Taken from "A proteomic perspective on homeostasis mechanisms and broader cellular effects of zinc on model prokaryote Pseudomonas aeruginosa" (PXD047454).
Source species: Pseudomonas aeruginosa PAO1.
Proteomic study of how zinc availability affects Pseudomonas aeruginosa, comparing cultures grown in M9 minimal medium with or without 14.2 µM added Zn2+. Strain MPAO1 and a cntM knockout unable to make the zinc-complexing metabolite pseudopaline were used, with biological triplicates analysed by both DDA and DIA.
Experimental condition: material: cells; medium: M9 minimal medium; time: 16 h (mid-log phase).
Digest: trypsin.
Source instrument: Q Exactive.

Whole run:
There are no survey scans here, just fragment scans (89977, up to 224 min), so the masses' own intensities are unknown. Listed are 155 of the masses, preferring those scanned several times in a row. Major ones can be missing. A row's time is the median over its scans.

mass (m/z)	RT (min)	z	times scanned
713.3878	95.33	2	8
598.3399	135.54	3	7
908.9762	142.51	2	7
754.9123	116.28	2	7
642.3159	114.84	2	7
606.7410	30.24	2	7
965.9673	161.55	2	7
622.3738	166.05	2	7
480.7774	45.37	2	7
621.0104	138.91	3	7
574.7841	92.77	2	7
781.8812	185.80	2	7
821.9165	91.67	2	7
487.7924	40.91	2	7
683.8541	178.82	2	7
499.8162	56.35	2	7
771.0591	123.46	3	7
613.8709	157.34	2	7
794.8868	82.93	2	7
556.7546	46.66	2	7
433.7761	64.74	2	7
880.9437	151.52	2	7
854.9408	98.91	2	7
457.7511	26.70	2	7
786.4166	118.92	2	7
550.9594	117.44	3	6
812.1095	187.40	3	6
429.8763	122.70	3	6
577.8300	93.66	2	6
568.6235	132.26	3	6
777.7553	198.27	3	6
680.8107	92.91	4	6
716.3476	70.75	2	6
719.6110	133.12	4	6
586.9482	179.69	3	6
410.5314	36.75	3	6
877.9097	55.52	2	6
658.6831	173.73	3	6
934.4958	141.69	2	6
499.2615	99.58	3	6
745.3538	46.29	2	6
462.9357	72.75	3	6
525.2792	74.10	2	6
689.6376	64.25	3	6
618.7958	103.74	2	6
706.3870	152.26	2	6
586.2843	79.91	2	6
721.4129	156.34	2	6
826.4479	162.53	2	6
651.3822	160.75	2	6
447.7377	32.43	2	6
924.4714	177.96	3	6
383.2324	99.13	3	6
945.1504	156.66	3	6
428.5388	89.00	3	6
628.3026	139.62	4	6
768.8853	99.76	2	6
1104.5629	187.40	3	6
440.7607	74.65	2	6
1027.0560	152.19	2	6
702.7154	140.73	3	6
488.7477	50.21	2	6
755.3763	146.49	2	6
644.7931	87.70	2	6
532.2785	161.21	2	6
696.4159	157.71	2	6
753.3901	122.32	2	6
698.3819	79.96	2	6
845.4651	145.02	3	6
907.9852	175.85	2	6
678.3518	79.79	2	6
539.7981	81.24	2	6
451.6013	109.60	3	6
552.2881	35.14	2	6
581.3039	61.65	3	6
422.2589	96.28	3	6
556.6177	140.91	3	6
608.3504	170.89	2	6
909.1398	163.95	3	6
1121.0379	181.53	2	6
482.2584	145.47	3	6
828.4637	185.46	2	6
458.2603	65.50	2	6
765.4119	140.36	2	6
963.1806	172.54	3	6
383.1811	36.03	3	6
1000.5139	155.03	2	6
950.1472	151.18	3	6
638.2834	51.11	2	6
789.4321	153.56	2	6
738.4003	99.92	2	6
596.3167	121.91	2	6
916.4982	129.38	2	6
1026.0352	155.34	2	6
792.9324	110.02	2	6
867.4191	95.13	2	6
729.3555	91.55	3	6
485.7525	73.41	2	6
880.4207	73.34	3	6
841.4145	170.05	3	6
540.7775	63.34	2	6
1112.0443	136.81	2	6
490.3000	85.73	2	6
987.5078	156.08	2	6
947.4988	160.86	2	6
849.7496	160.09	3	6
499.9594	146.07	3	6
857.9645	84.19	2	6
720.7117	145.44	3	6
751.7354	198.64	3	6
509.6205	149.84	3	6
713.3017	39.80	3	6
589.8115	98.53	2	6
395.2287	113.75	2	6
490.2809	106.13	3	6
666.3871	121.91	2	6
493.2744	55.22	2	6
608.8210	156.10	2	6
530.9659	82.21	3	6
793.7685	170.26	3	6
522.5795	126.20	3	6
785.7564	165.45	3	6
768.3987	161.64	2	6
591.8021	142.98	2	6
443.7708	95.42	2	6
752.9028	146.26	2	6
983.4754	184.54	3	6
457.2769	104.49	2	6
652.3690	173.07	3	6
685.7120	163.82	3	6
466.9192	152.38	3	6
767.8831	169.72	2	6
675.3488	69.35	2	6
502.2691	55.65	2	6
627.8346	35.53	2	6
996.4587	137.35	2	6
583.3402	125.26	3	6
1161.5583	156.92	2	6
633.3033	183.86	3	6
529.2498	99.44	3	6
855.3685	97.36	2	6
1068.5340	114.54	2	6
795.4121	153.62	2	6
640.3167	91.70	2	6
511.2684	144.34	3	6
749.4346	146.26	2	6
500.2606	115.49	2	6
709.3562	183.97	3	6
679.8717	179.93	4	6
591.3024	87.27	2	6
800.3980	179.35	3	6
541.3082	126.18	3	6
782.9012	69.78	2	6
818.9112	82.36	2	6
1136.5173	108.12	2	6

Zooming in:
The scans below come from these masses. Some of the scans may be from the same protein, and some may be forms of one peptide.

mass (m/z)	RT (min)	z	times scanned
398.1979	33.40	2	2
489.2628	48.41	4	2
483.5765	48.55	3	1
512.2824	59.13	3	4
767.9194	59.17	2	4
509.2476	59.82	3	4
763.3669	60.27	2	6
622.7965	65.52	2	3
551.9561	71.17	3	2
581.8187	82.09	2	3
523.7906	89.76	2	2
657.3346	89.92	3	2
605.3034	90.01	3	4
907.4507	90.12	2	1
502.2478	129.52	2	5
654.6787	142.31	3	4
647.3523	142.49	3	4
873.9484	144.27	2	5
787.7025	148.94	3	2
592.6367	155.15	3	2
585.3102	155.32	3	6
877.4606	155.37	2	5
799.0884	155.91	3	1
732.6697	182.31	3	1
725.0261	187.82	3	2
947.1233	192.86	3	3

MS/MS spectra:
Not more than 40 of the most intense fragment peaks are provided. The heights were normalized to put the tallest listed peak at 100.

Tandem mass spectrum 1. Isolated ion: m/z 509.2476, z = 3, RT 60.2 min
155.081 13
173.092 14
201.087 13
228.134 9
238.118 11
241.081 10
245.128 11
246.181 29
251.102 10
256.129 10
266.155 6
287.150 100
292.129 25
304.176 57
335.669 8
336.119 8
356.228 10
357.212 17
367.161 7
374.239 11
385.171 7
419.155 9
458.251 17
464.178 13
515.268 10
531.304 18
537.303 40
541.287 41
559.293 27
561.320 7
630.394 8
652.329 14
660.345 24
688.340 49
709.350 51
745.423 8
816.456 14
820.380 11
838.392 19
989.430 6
Annotation:
246.181: y2
374.239: y3
537.303: y4
652.329: y5
709.350: y6
838.392: y7
304.176: b2
458.251: b4
559.293: b5
688.340: b6
989.430: b9
356.228: y3-H2O
357.212: y3-NH3
820.380: y7-H2O
287.150: b2-NH3
541.287: b5-H2O
335.669: b6-H2O^2+
531.304: a5
660.345: a6
155.081: internal PG
228.134: internal QV
238.118: internal PGT-H2O
256.129: internal PGT
292.129: internal YQ
336.119: internal GDY
385.171: internal PGTE
464.178: internal GDYQ
Suggested sequence: FRPGTEEGDYQVK
Confidence in the match: 0.99
From: Translation initiation factor IF-3 (infC, Q9I0A0)

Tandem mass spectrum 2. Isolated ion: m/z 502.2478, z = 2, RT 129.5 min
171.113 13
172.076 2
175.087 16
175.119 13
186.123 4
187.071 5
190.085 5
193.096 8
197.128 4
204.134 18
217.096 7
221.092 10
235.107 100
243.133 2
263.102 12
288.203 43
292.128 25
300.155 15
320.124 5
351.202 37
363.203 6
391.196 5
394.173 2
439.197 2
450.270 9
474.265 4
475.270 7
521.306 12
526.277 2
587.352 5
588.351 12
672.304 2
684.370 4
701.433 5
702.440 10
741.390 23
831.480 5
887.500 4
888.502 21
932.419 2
Annotation:
204.134: y2
351.202: y3
450.270: y4
521.306: y5
684.370: y6
741.390: y7
263.102: b2
320.124: b3
186.123: y2-H2O
235.107: a2
292.128: a3
171.113: internal AV
193.096: internal GY-CO
221.092: internal GY
391.196: internal GYAV
439.197: internal FGYA
Suggested sequence: DFGYAVFGK
Confidence in the match: 0.99
From: Peptidyl-prolyl cis-trans isomerase A (ppiA, Q59641)

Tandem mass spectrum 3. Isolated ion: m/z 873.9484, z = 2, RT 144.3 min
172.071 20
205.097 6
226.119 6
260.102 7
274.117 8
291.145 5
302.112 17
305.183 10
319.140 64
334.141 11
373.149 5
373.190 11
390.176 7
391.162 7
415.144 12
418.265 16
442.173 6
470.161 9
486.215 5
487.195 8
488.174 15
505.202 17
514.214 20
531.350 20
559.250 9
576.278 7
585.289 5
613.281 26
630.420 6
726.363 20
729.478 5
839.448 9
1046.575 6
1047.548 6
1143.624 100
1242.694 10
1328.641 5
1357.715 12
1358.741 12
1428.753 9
Annotation:
305.183: y3
418.265: y4
531.350: y5
630.420: y6
729.478: y7
1046.575: y10
1143.624: y11
1242.694: y12
1357.715: y13
1428.753: y14
172.071: b2
319.140: b3
390.176: b4
505.202: b5
302.112: b3-NH3
373.149: b4-NH3
487.195: b5-H2O
488.174: b5-NH3
291.145: a3
205.097: internal GF
334.141: internal FAD
391.162: internal GFAD
415.144: internal PSDD
514.214: internal PSDDV
613.281: internal PSDDVV
Suggested sequence: NGFADVPSDDVVILSAK
Confidence in the match: 0.99
From: Peptidyl-prolyl cis-trans isomerase A (ppiA, Q59641)

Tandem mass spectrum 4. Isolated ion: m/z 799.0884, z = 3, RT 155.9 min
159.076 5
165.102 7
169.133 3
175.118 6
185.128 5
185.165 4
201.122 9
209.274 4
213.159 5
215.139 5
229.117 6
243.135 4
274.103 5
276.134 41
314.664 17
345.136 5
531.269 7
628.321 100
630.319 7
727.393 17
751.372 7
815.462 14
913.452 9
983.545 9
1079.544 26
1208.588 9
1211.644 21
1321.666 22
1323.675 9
Annotation:
175.118: y1
531.269: y4
628.321: y5
314.664: y5^2+
727.393: y6
913.452: y8
185.128: b2
983.545: b9
1211.644: b11
159.076: internal SA
185.165: internal LV-CO
201.122: internal IS
213.159: internal LV
215.139: internal EI-CO
229.117: internal LD
243.135: internal EI
274.103: internal SAD
Suggested sequence: LAEEAKLDLVEISADAVPPVC(+57.02)R
Confidence in the match: 0.90
From: Translation initiation factor IF-3 (infC, Q9I0A0)
Probably co-isolated: FQIESQIETAFQR (2+), giving b2 276.134, y6 751.372, y9 1079.544, y10 1208.588, y11 1321.666

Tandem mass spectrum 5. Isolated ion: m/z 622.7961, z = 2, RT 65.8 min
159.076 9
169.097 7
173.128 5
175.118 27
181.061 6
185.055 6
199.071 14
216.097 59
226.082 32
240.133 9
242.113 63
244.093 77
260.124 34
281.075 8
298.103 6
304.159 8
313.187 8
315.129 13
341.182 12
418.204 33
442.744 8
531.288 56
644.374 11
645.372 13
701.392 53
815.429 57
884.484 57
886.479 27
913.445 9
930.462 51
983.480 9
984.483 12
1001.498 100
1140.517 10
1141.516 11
Annotation:
175.118: y1
304.159: y2
418.204: y3
531.288: y4
644.374: y5
701.392: y6
815.429: y7
930.462: y8
1001.498: y9
244.093: b2
315.129: b3
913.445: y8-NH3
983.480: y9-H2O
984.483: y9-NH3
226.082: b2-H2O
298.103: b3-NH3
216.097: a2
Suggested sequence: NEADNGLLNER
Confidence in the match: 0.99
From: Peptidyl-prolyl cis-trans isomerase A (ppiA, Q59641)

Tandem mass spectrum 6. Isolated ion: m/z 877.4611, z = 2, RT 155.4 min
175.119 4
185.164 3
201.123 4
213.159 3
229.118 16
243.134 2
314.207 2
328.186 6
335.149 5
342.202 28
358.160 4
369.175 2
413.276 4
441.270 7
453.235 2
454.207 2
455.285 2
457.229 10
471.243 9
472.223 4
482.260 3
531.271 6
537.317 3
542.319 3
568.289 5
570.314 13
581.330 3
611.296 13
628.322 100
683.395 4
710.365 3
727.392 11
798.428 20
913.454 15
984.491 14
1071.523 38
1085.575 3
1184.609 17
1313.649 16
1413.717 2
Relative to scan 4, this peptide measures about 641.34 Da lighter. Shared peaks include that scan's y1, y4, y5, y6 and y8. Shifted by that mass: that scan's b9 to 342.202 (b3 here), b11 to 570.314 (b5 here).
Annotation:
175.119: y1
335.149: y2
531.271: y4
628.322: y5
727.392: y6
798.428: y7
913.454: y8
457.229: y8^2+
984.491: y9
1071.523: y10
1184.609: y11
1313.649: y12
229.118: b2
342.202: b3
441.270: b4
570.314: b5
683.395: b6
611.296: y5-NH3
710.365: y6-NH3
201.123: a2
314.207: a3
413.276: a4
542.319: a5
185.164: internal LV-CO
213.159: internal LV
243.134: internal EI
328.186: internal DLV
454.207: internal PPVC(+57.02)
455.285: internal LVEI
Suggested sequence: LDLVEISADAVPPVC(+57.02)R
Confidence in the match: 0.99
From: Translation initiation factor IF-3 (infC, Q9I0A0)

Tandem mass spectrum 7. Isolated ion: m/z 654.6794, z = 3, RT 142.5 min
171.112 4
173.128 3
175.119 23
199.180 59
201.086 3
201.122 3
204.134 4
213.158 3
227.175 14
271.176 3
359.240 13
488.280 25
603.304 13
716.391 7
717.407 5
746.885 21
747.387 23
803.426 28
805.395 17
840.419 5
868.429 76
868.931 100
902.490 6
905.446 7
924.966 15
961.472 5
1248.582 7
Annotation:
175.119: y1
359.240: y3
488.280: y4
603.304: y5
716.391: y6
803.426: y7
902.490: y8
868.429: y17^2+
924.966: y18^2+
227.175: b2
961.472: b10
271.176: y2-NH3
199.180: a2
171.112: internal IG
173.128: internal SI-CO
201.086: internal EA
201.122: internal SI
868.931: y17^2+ isotope
Suggested sequence: LIGADGQQVGVVSIDEAIR with a sodium ion in place of a proton (+21.982 Da); the site is not settled
Confidence in the match: 0.90
From: Translation initiation factor IF-3 (infC, Q9I0A0)

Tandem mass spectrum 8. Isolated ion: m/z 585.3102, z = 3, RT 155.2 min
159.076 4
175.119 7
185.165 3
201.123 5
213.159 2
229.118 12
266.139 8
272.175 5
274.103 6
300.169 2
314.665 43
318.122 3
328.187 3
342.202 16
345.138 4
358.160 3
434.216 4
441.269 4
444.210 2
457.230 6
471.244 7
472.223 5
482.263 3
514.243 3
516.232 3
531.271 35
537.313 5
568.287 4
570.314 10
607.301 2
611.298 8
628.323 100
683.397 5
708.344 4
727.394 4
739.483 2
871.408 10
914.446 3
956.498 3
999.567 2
Same neutral mass as scan 6, at another charge and at about the same time. Shared peaks include that scan's b4, b5, b6, y1, y4, y5, y6 and y8^2+.
Annotation:
175.119: y1
434.216: y3
531.271: y4
266.139: y4^2+
628.323: y5
314.665: y5^2+
727.394: y6
457.230: y8^2+
229.118: b2
342.202: b3
441.269: b4
570.314: b5
683.397: b6
956.498: b9
318.122: y2-NH3
514.243: y4-NH3
611.298: y5-NH3
201.123: a2
159.076: internal SA
185.165: internal LV-CO
213.159: internal LV
274.103: internal SAD
328.187: internal DLV
345.138: internal SADA
Suggested sequence: LDLVEISADAVPPVC(+57.02)R
Confidence in the match: 0.99
From: Translation initiation factor IF-3 (infC, Q9I0A0)

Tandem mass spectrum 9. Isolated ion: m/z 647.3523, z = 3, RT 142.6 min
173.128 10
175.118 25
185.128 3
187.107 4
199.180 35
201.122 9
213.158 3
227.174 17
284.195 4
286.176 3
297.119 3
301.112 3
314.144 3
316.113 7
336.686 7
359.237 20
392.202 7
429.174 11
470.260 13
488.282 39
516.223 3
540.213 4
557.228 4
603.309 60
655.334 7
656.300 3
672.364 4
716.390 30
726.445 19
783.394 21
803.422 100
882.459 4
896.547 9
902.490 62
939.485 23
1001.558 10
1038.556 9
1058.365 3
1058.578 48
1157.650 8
Compared with scan 7, this peptide measures about 21.98 Da lighter. Shared peaks include scan 7's b2, y1, y3, y4, y5, y6, y7 and y8. Shifted by that mass: scan 7's b10 to 939.485.
Annotation:
175.118: y1
359.237: y3
488.282: y4
603.309: y5
716.390: y6
803.422: y7
902.490: y8
1001.558: y9
1058.578: y10
1157.650: y11
227.174: b2
284.195: b3
470.260: b5
655.334: b7
783.394: b8
882.459: b9
939.485: b10
1038.556: b11
199.180: a2
173.128: internal SI-CO
185.128: internal AI
187.107: internal VS
201.122: internal SI
286.176: internal VVS
301.112: internal DGQ
314.144: internal GQQ
316.113: internal DEA
429.174: internal DGQQ
Suggested sequence: LIGADGQQVGVVSIDEAIR
Confidence in the match: 0.99
From: Translation initiation factor IF-3 (infC, Q9I0A0)

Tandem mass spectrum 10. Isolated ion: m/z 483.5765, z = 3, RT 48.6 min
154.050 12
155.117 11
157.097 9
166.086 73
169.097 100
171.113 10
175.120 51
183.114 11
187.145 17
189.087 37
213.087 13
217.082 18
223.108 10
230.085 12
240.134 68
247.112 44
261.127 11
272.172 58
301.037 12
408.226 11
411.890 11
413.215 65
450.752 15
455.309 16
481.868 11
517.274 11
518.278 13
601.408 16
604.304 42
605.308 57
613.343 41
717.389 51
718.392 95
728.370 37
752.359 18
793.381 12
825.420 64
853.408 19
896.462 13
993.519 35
Annotation:
175.120: y1
613.343: y5
728.370: y6
825.420: y7
413.215: y7^2+
896.462: y8
993.519: y9
217.082: b2
189.087: a2
240.134: internal PAA
408.226: internal PAAPA
Suggested sequence: SEPAAPAPDTSHLR
Confidence in the match: 0.99
From: Uncharacterized protein (PA1036, Q9I4T8)

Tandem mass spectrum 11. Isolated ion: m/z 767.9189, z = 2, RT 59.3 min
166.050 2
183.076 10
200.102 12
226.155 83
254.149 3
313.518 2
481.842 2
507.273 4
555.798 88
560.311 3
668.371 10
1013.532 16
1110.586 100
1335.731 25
Annotation:
560.311: y5
1013.532: y9
507.273: y9^2+
1110.586: y10
555.798: y10^2+
1335.731: y12
668.371: y12^2+
200.102: b2
183.076: b2-NH3
226.155: internal PK
Suggested sequence: AQPKPPINENISAR
Confidence in the match: 0.90
From: Translation initiation factor IF-3 (infC, Q9I0A0)

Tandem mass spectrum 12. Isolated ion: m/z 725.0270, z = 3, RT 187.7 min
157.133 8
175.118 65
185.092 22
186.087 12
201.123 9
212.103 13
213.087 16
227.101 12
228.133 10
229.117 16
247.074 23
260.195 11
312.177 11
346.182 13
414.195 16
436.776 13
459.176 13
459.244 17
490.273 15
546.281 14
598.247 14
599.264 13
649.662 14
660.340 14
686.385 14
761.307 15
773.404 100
Annotation:
175.118: y1
312.177: y2
459.244: y3
773.404: y6
213.087: b2
598.247: b6
761.307: b7
185.092: a2
186.087: internal GQ
201.123: internal IS
227.101: internal PE
228.133: internal QV
229.117: internal DL
414.195: internal LGQD
Suggested sequence: DPEGAQYLGQDLISQVFHR
Confidence in the match: 0.90
From: Dehydrogenase (PA2817, Q9I026)

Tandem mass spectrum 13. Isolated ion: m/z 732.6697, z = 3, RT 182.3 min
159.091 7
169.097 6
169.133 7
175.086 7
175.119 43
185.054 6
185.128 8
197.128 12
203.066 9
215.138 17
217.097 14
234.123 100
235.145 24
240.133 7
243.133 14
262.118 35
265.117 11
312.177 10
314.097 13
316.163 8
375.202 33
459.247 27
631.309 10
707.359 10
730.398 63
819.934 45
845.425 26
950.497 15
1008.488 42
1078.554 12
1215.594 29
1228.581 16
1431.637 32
Annotation:
175.119: y1
312.177: y2
459.247: y3
730.398: y6
845.425: y7
1008.488: y8
1228.581: y10
262.118: b2
375.202: b3
234.123: a2
185.054: internal DS-H2O
197.128: internal TL-H2O
203.066: internal DS
215.138: internal TL
243.133: internal LE
Suggested sequence: NFLEYVDSGYYDGTLFHR
Confidence in the match: 0.99
From: Peptidyl-prolyl cis-trans isomerase A (ppiA, Q59641)

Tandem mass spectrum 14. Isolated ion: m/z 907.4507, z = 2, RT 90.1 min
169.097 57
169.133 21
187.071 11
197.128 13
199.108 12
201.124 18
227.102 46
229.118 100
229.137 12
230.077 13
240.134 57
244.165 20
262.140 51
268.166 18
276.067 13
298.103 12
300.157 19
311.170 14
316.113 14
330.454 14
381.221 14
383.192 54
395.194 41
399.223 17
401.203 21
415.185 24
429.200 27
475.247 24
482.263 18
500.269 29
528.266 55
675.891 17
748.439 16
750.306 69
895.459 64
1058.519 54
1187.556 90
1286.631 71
Annotation:
244.165: y2
381.221: y3
895.459: y8
1058.519: y9
1187.556: y10
1286.631: y11
229.118: b2
300.157: b3
415.185: b4
528.266: b5
201.124: a2
500.269: a5
187.071: internal AD
298.103: internal EAD-H2O
316.113: internal EAD
399.223: internal ADLV
429.200: internal EADL
Suggested sequence: VEADLVEYGTVEQHPK
Confidence in the match: 0.99
From: Translation initiation factor IF-3 (infC, Q9I0A0)
Probably co-isolated: AAPAPEPVADVC(+57.02)SDSDNDGVC(+57.02)DNVDK (3+), giving b3 240.134, y2 262.140, b4 311.170, y4 475.247, y6 750.306

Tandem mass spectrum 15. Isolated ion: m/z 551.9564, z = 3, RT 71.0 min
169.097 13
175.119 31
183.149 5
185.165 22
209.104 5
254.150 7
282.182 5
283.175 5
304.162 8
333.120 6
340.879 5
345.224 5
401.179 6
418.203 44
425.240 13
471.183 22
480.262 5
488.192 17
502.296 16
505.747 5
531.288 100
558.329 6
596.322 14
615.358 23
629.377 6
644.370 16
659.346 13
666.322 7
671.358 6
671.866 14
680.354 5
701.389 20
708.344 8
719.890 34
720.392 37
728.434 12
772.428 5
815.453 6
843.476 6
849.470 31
Compared with scan 5, the neutral mass is about 409.27 Da heavier. The peaks in common include scan 5's y1, y2, y3, y4, y5 and y6.
Annotation:
175.119: y1
304.162: y2
418.203: y3
531.288: y4
644.370: y5
701.389: y6
169.097: b2
282.182: b3
505.747: b10^2+
401.179: y3-NH3
254.150: b5-NH3^2+
Suggested sequence: APIKNEADNGLLNER
Confidence in the match: 0.99
From: Peptidyl-prolyl cis-trans isomerase A (ppiA, Q59641)

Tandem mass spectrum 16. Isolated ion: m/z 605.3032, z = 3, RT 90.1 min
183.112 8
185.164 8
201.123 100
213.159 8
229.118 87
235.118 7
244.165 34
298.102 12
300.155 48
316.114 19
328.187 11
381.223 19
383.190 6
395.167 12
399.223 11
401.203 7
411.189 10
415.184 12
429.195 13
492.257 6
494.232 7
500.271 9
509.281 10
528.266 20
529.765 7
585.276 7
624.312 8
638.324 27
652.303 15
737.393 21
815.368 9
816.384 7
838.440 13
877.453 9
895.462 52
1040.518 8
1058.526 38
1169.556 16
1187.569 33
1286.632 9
Same neutral mass as scan 14, at another charge and at about the same time. Shared peaks include that scan's b4, b5, y2, y3, y8, y9, y10 and y11.
Annotation:
244.165: y2
381.223: y3
509.281: y4
638.324: y5
737.393: y6
838.440: y7
895.462: y8
1058.526: y9
529.765: y9^2+
1187.569: y10
1286.632: y11
229.118: b2
300.155: b3
415.184: b4
528.266: b5
492.257: y4-NH3
877.453: y8-H2O
1040.518: y9-H2O
1169.556: y10-H2O
585.276: y10-H2O^2+
201.123: a2
500.271: a5
185.164: internal LV-CO
213.159: internal LV
235.118: internal HP
298.102: internal EAD-H2O
316.114: internal EAD
328.187: internal DLV
395.167: internal EQH
399.223: internal ADLV
429.195: internal EADL
494.232: internal VEQH
Suggested sequence: VEADLVEYGTVEQHPK
Confidence in the match: 0.99
From: Translation initiation factor IF-3 (infC, Q9I0A0)

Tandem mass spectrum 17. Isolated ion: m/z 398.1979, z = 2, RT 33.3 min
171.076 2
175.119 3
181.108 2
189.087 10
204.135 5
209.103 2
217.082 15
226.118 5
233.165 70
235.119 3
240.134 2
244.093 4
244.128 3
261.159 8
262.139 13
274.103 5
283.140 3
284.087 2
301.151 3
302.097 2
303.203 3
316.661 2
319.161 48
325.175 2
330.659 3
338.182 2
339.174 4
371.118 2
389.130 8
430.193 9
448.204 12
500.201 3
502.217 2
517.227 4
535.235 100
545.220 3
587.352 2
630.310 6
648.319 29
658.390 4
Annotation:
262.139: y2
319.161: y3
448.204: y4
535.235: y5
648.319: y6
261.159: b2
244.128: y2-H2O
301.151: y3-H2O
430.193: y4-H2O
517.227: y5-H2O
630.310: y6-H2O
233.165: a2
189.087: internal SE-CO
217.082: internal SE
274.103: internal SEG
284.087: internal EGD-H2O
302.097: internal EGD
389.130: internal SEGD
Suggested sequence: FLSEGDK
Confidence in the match: 0.99
From: Translation initiation factor IF-3 (infC, Q9I0A0)

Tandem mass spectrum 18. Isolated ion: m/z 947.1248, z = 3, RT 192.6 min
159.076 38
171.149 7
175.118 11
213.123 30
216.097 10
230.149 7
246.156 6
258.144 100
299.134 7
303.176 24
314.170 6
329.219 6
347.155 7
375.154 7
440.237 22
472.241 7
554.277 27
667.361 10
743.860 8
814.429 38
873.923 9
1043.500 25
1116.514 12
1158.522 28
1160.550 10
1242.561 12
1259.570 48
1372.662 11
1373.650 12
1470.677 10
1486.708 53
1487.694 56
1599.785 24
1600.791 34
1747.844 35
Annotation:
175.118: y1
246.156: y2
303.176: y3
440.237: y4
554.277: y5
667.361: y6
814.429: y7
1043.500: y9
1158.522: y10
1259.570: y11
1372.662: y12
1486.708: y13
743.860: y13^2+
1599.785: y14
873.923: y15^2+
159.076: b2
258.144: b3
472.241: b5
1242.561: y11-NH3
230.149: a3
216.097: internal SQ
314.170: internal VVD
347.155: internal SATS
1600.791: y14 isotope
Suggested sequence: TGVVDSATSQFFINLTDNDFLNHGAR
Confidence in the match: 0.99
From: Peptidyl-prolyl cis-trans isomerase A (ppiA, Q59641)

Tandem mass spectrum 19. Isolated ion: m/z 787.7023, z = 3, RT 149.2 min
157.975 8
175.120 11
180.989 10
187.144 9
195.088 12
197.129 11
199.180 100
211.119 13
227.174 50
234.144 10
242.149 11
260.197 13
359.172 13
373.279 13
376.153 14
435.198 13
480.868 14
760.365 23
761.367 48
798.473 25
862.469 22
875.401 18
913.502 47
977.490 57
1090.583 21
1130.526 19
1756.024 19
Annotation: no assignments
Suggested sequence: unassigned

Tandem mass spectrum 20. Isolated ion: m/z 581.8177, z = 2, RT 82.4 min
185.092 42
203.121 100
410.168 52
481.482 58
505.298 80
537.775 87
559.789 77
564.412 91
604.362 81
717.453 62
Annotation:
505.298: y5
604.362: y6
717.453: y7
Suggested sequence: ETGGTIVSSALK
Confidence in the match: 0.90
From: UPF0229 protein PA0587 (PA0587, Q9I5V0)

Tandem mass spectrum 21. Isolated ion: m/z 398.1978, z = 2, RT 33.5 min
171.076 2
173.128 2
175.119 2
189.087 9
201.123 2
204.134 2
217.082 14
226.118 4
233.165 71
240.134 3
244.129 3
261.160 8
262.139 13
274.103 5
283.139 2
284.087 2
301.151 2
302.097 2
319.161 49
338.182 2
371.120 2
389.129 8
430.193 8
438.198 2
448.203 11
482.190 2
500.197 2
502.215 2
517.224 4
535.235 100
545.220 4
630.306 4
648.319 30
The same precursor as scan 17 and at about the same time. Shared peaks include that scan's b2, y2, y3, y4, y5 and y6.
Annotation:
262.139: y2
319.161: y3
448.203: y4
535.235: y5
648.319: y6
261.160: b2
244.129: y2-H2O
301.151: y3-H2O
430.193: y4-H2O
517.224: y5-H2O
630.306: y6-H2O
233.165: a2
173.128: internal LS-CO
189.087: internal SE-CO
201.123: internal LS
217.082: internal SE
274.103: internal SEG
284.087: internal EGD-H2O
302.097: internal EGD
389.129: internal SEGD
Suggested sequence: FLSEGDK
Confidence in the match: 0.99
From: Translation initiation factor IF-3 (infC, Q9I0A0)

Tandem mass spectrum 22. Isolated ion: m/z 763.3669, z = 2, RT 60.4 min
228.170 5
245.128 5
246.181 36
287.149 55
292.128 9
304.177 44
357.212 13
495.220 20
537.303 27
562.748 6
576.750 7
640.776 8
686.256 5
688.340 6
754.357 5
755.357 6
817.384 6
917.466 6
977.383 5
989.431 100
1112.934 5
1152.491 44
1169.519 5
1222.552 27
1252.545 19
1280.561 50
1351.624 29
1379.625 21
The same neutral mass as scan 1, in a different charge state and at about the same time. The peaks in common include scan 1's b2, b6, b9, y2 and y4.
Annotation:
246.181: y2
537.303: y4
1222.552: y11
304.177: b2
688.340: b6
817.384: b7
989.431: b9
495.220: b9^2+
1152.491: b10
576.750: b10^2+
1280.561: b11
640.776: b11^2+
1379.625: b12
228.170: y2-H2O
357.212: y3-NH3
287.149: b2-NH3
1351.624: a12
754.357: p-H2O^2+
292.128: internal YQ
Suggested sequence: FRPGTEEGDYQVK
Confidence in the match: 0.99
From: Translation initiation factor IF-3 (infC, Q9I0A0)

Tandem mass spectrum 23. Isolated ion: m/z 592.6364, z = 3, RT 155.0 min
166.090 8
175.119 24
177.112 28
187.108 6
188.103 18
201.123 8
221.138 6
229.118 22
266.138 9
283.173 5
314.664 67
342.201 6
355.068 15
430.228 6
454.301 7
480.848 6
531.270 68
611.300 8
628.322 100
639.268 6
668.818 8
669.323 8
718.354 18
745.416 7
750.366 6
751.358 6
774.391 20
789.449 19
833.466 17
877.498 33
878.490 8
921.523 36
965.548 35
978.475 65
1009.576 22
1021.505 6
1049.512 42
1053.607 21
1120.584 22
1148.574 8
Annotation:
175.119: y1
531.270: y4
266.138: y4^2+
628.322: y5
314.664: y5^2+
774.391: y14^2+
229.118: b2
342.201: b3
978.475: b9
1049.512: b10
1148.574: b11
611.300: y5-NH3
201.123: a2
1120.584: a11
Suggested sequence: LDLVEISADAVPPVC(+57.02)R + a sodium ion in place of a proton (+21.982 Da) (site open)
Confidence in the match: 0.40
Other possibilities: another sequence or form 0.60
From: Translation initiation factor IF-3 (infC, Q9I0A0), if the peptide is right

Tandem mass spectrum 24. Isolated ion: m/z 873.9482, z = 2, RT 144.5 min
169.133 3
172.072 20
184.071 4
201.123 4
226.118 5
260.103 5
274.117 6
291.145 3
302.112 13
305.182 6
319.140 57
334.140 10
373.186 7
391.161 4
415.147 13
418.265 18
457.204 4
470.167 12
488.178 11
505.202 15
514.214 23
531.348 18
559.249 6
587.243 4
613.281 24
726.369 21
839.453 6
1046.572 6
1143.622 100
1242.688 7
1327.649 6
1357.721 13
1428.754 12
Same precursor as scan 3 and at about the same time. Recurring here: scan 3's y3, y4, y5, y10, y11, y12, y13 and y14.
Annotation:
305.182: y3
418.265: y4
531.348: y5
1046.572: y10
1143.622: y11
1242.688: y12
1357.721: y13
1428.754: y14
172.072: b2
319.140: b3
505.202: b5
201.123: y2-NH3
302.112: b3-NH3
488.178: b5-NH3
587.243: b6-NH3
291.145: a3
334.140: internal FAD
391.161: internal GFAD
415.147: internal PSDD
514.214: internal PSDDV
613.281: internal PSDDVV
Suggested sequence: NGFADVPSDDVVILSAK
Confidence in the match: 0.99
From: Peptidyl-prolyl cis-trans isomerase A (ppiA, Q59641)

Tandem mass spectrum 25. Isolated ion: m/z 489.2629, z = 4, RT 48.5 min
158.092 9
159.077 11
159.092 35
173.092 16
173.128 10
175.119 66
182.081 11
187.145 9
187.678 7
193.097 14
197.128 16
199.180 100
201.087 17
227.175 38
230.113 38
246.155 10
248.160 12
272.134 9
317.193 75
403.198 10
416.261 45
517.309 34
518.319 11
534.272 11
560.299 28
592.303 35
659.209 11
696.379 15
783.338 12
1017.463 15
Annotation: no assignments
Suggested sequence: no peptide assigned

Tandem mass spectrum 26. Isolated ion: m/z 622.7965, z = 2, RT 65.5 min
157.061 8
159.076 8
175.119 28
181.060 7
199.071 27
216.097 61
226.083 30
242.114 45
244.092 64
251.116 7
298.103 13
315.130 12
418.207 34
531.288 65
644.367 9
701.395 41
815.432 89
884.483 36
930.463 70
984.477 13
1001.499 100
The same precursor as scan 5 and at about the same time. Recurring here: that scan's y1, y3, y4, y5, y6, y7, y8 and y9.
Annotation:
175.119: y1
418.207: y3
531.288: y4
644.367: y5
701.395: y6
815.432: y7
930.463: y8
1001.499: y9
244.092: b2
315.130: b3
984.477: y9-NH3
226.083: b2-H2O
298.103: b3-NH3
216.097: a2
Suggested sequence: NEADNGLLNER
Confidence in the match: 0.99
From: Peptidyl-prolyl cis-trans isomerase A (ppiA, Q59641)

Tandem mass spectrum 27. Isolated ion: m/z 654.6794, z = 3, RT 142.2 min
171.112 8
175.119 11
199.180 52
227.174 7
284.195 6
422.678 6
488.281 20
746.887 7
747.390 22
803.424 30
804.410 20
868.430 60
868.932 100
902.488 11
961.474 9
Annotation:
175.119: y1
488.281: y4
803.424: y7
902.488: y8
804.410: y15^2+
868.430: y17^2+
227.174: b2
284.195: b3
961.474: b10
199.180: a2
171.112: internal IG
868.932: y17^2+ isotope
Suggested sequence: LIGADGQQVGVVSIDEAIR, carrying a sodium ion in place of a proton (+21.982 Da) at an undetermined site
Confidence in the match: 0.40
Other possibilities: another sequence or form 0.60
From: Translation initiation factor IF-3 (infC, Q9I0A0), if the peptide is right

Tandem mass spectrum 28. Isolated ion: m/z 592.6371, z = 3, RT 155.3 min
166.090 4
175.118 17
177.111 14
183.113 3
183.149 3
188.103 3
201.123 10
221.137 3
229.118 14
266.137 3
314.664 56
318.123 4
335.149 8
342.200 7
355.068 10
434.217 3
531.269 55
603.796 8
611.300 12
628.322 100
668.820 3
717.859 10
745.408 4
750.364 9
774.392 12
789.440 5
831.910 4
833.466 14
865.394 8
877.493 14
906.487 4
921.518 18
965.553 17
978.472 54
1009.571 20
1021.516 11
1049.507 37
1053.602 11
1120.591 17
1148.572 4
Compared with scan 8, the neutral mass is about 21.98 Da heavier. The peaks in common include that scan's b2, b3, y1, y3, y4, y4^2+, y5 and y5^2+. Moved by the same mass: scan 8's b9 to 978.472.
Annotation:
175.118: y1
335.149: y2
434.217: y3
531.269: y4
266.137: y4^2+
628.322: y5
314.664: y5^2+
603.796: y11^2+
717.859: y13^2+
774.392: y14^2+
831.910: y15^2+
229.118: b2
342.200: b3
978.472: b9
1049.507: b10
1148.572: b11
318.123: y2-NH3
611.300: y5-NH3
201.123: a2
1021.516: a10
Suggested sequence: LDLVEISADAVPPVC(+57.02)R, carrying a sodium ion in place of a proton (+21.982 Da) at an undetermined site
Confidence in the match: 0.90
From: Translation initiation factor IF-3 (infC, Q9I0A0)

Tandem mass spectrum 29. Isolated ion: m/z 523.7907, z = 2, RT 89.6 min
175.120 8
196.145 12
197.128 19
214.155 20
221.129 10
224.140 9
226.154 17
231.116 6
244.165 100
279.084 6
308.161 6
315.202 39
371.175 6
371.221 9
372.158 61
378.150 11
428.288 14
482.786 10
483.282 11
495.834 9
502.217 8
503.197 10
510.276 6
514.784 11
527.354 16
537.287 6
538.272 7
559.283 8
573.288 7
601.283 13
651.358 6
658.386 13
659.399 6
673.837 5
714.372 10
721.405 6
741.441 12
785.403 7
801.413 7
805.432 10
Annotation:
244.165: y2
315.202: y3
428.288: y4
527.354: y5
805.432: y7
226.154: y2-H2O
224.140: b2-H2O
371.175: b3-H2O
372.158: b3-NH3
502.217: b4-H2O
503.197: b4-NH3
601.283: b5-H2O
714.372: b6-H2O
785.403: b7-H2O
214.155: a2
514.784: p-H2O^2+
231.116: internal MV
279.084: internal M(+15.99)M
378.150: internal M(+15.99)MV
Suggested sequence: QLM(+15.99)MVIAPK
Confidence in the match: 0.99
From: Translation initiation factor IF-3 (infC, Q9I0A0)

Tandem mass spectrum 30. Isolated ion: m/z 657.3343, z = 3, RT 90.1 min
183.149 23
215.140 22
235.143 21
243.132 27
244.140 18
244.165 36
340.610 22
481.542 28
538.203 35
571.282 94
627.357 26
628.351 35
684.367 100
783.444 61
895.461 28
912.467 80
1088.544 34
Relative to scan 16, this peptide measures about 156.09 Da heavier. The peaks in common include scan 16's y2 and y8. Shifted by that mass: that scan's b4 to 571.282 (b5 here), b5 to 684.367 (b6 here).
Annotation:
244.165: y2
895.461: y8
571.282: b5
684.367: b6
Suggested sequence: RVEADLVEYGTVEQHPK
Confidence in the match: 0.90
From: Translation initiation factor IF-3 (infC, Q9I0A0)

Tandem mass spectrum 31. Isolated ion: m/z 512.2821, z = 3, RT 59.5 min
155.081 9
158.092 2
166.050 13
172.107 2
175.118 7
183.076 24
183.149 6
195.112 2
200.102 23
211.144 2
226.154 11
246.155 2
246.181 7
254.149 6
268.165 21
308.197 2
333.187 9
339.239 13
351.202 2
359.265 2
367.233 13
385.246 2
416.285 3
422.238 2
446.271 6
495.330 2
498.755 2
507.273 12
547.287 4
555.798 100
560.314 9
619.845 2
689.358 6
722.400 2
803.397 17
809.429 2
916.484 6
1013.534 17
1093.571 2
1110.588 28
Same neutral mass as scan 11, at another charge and at about the same time. Recurring here: that scan's b2, y5, y9, y9^2+, y10 and y10^2+.
Annotation:
175.118: y1
246.155: y2
333.187: y3
446.271: y4
560.314: y5
689.358: y6
803.397: y7
916.484: y8
1013.534: y9
507.273: y9^2+
1110.588: y10
555.798: y10^2+
619.845: y11^2+
200.102: b2
158.092: y1-NH3
498.755: y9-NH3^2+
1093.571: y10-NH3
547.287: y10-NH3^2+
183.076: b2-NH3
172.107: a2
183.149: internal PI-CO
195.112: internal PP
211.144: internal PI
226.154: internal PK
308.197: internal PPI
422.238: internal PPIN
Suggested sequence: AQPKPPINENISAR
Confidence in the match: 0.99
From: Translation initiation factor IF-3 (infC, Q9I0A0)

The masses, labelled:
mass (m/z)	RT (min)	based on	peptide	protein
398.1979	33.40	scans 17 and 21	FLSEGDK	infC
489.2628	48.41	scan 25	unlabelled	-
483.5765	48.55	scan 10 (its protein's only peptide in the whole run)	SEPAAPAPDTSHLR	Uncharacterized protein (Q9I4T8) (rests on one peptide)
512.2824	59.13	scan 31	AQPKPPINENISAR	infC
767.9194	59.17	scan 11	AQPKPPINENISAR	infC
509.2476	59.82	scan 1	FRPGTEEGDYQVK	infC
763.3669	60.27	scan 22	FRPGTEEGDYQVK	infC
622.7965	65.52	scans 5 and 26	NEADNGLLNER	ppiA
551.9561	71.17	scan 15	APIKNEADNGLLNER	ppiA
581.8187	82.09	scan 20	ETGGTIVSSALK	PA0587
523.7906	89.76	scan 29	QLM(+15.99)MVIAPK	infC
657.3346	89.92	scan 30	RVEADLVEYGTVEQHPK	infC
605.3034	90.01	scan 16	VEADLVEYGTVEQHPK	infC
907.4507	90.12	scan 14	VEADLVEYGTVEQHPK	infC
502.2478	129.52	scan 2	DFGYAVFGK	ppiA
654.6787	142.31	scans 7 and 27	LIGADGQQVGVVSIDEAIR plus a sodium ion in place of a proton (+21.982 Da), site not determined	infC
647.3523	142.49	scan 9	LIGADGQQVGVVSIDEAIR	infC
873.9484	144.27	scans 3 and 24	NGFADVPSDDVVILSAK	ppiA
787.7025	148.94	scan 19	unlabelled	-
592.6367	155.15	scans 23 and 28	LDLVEISADAVPPVC(+57.02)R plus a sodium ion in place of a proton (+21.982 Da), site not determined	infC
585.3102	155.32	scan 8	LDLVEISADAVPPVC(+57.02)R	infC
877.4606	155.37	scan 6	LDLVEISADAVPPVC(+57.02)R	infC
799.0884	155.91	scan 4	LAEEAKLDLVEISADAVPPVC(+57.02)R	infC
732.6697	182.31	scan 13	NFLEYVDSGYYDGTLFHR	ppiA
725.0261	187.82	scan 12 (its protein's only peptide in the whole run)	DPEGAQYLGQDLISQVFHR	Dehydrogenase (Q9I026) (rests on one peptide)
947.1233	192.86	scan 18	TGVVDSATSQFFINLTDNDFLNHGAR	ppiA

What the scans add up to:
- Scans 1, 4, 6, 7, 8, 9, 11, 14, 16, 17, 21, 22, 28, 29, 30 and 31: 9 peptides of Translation initiation factor IF-3 (infC, Q9I0A0). These scans cover residues 13-26, 30-70, 102-114, 121-127, 151-167 and 172-180 of its 183 residues. Scans 23 and 27 may belong here too.
- Scans 2, 3, 5, 13, 15, 18, 24 and 26: 6 peptides of Peptidyl-prolyl cis-trans isomerase A (ppiA, Q59641). These scans cover residues 53-70, 93-107, 115-149 and 169-185 of its 187 residues.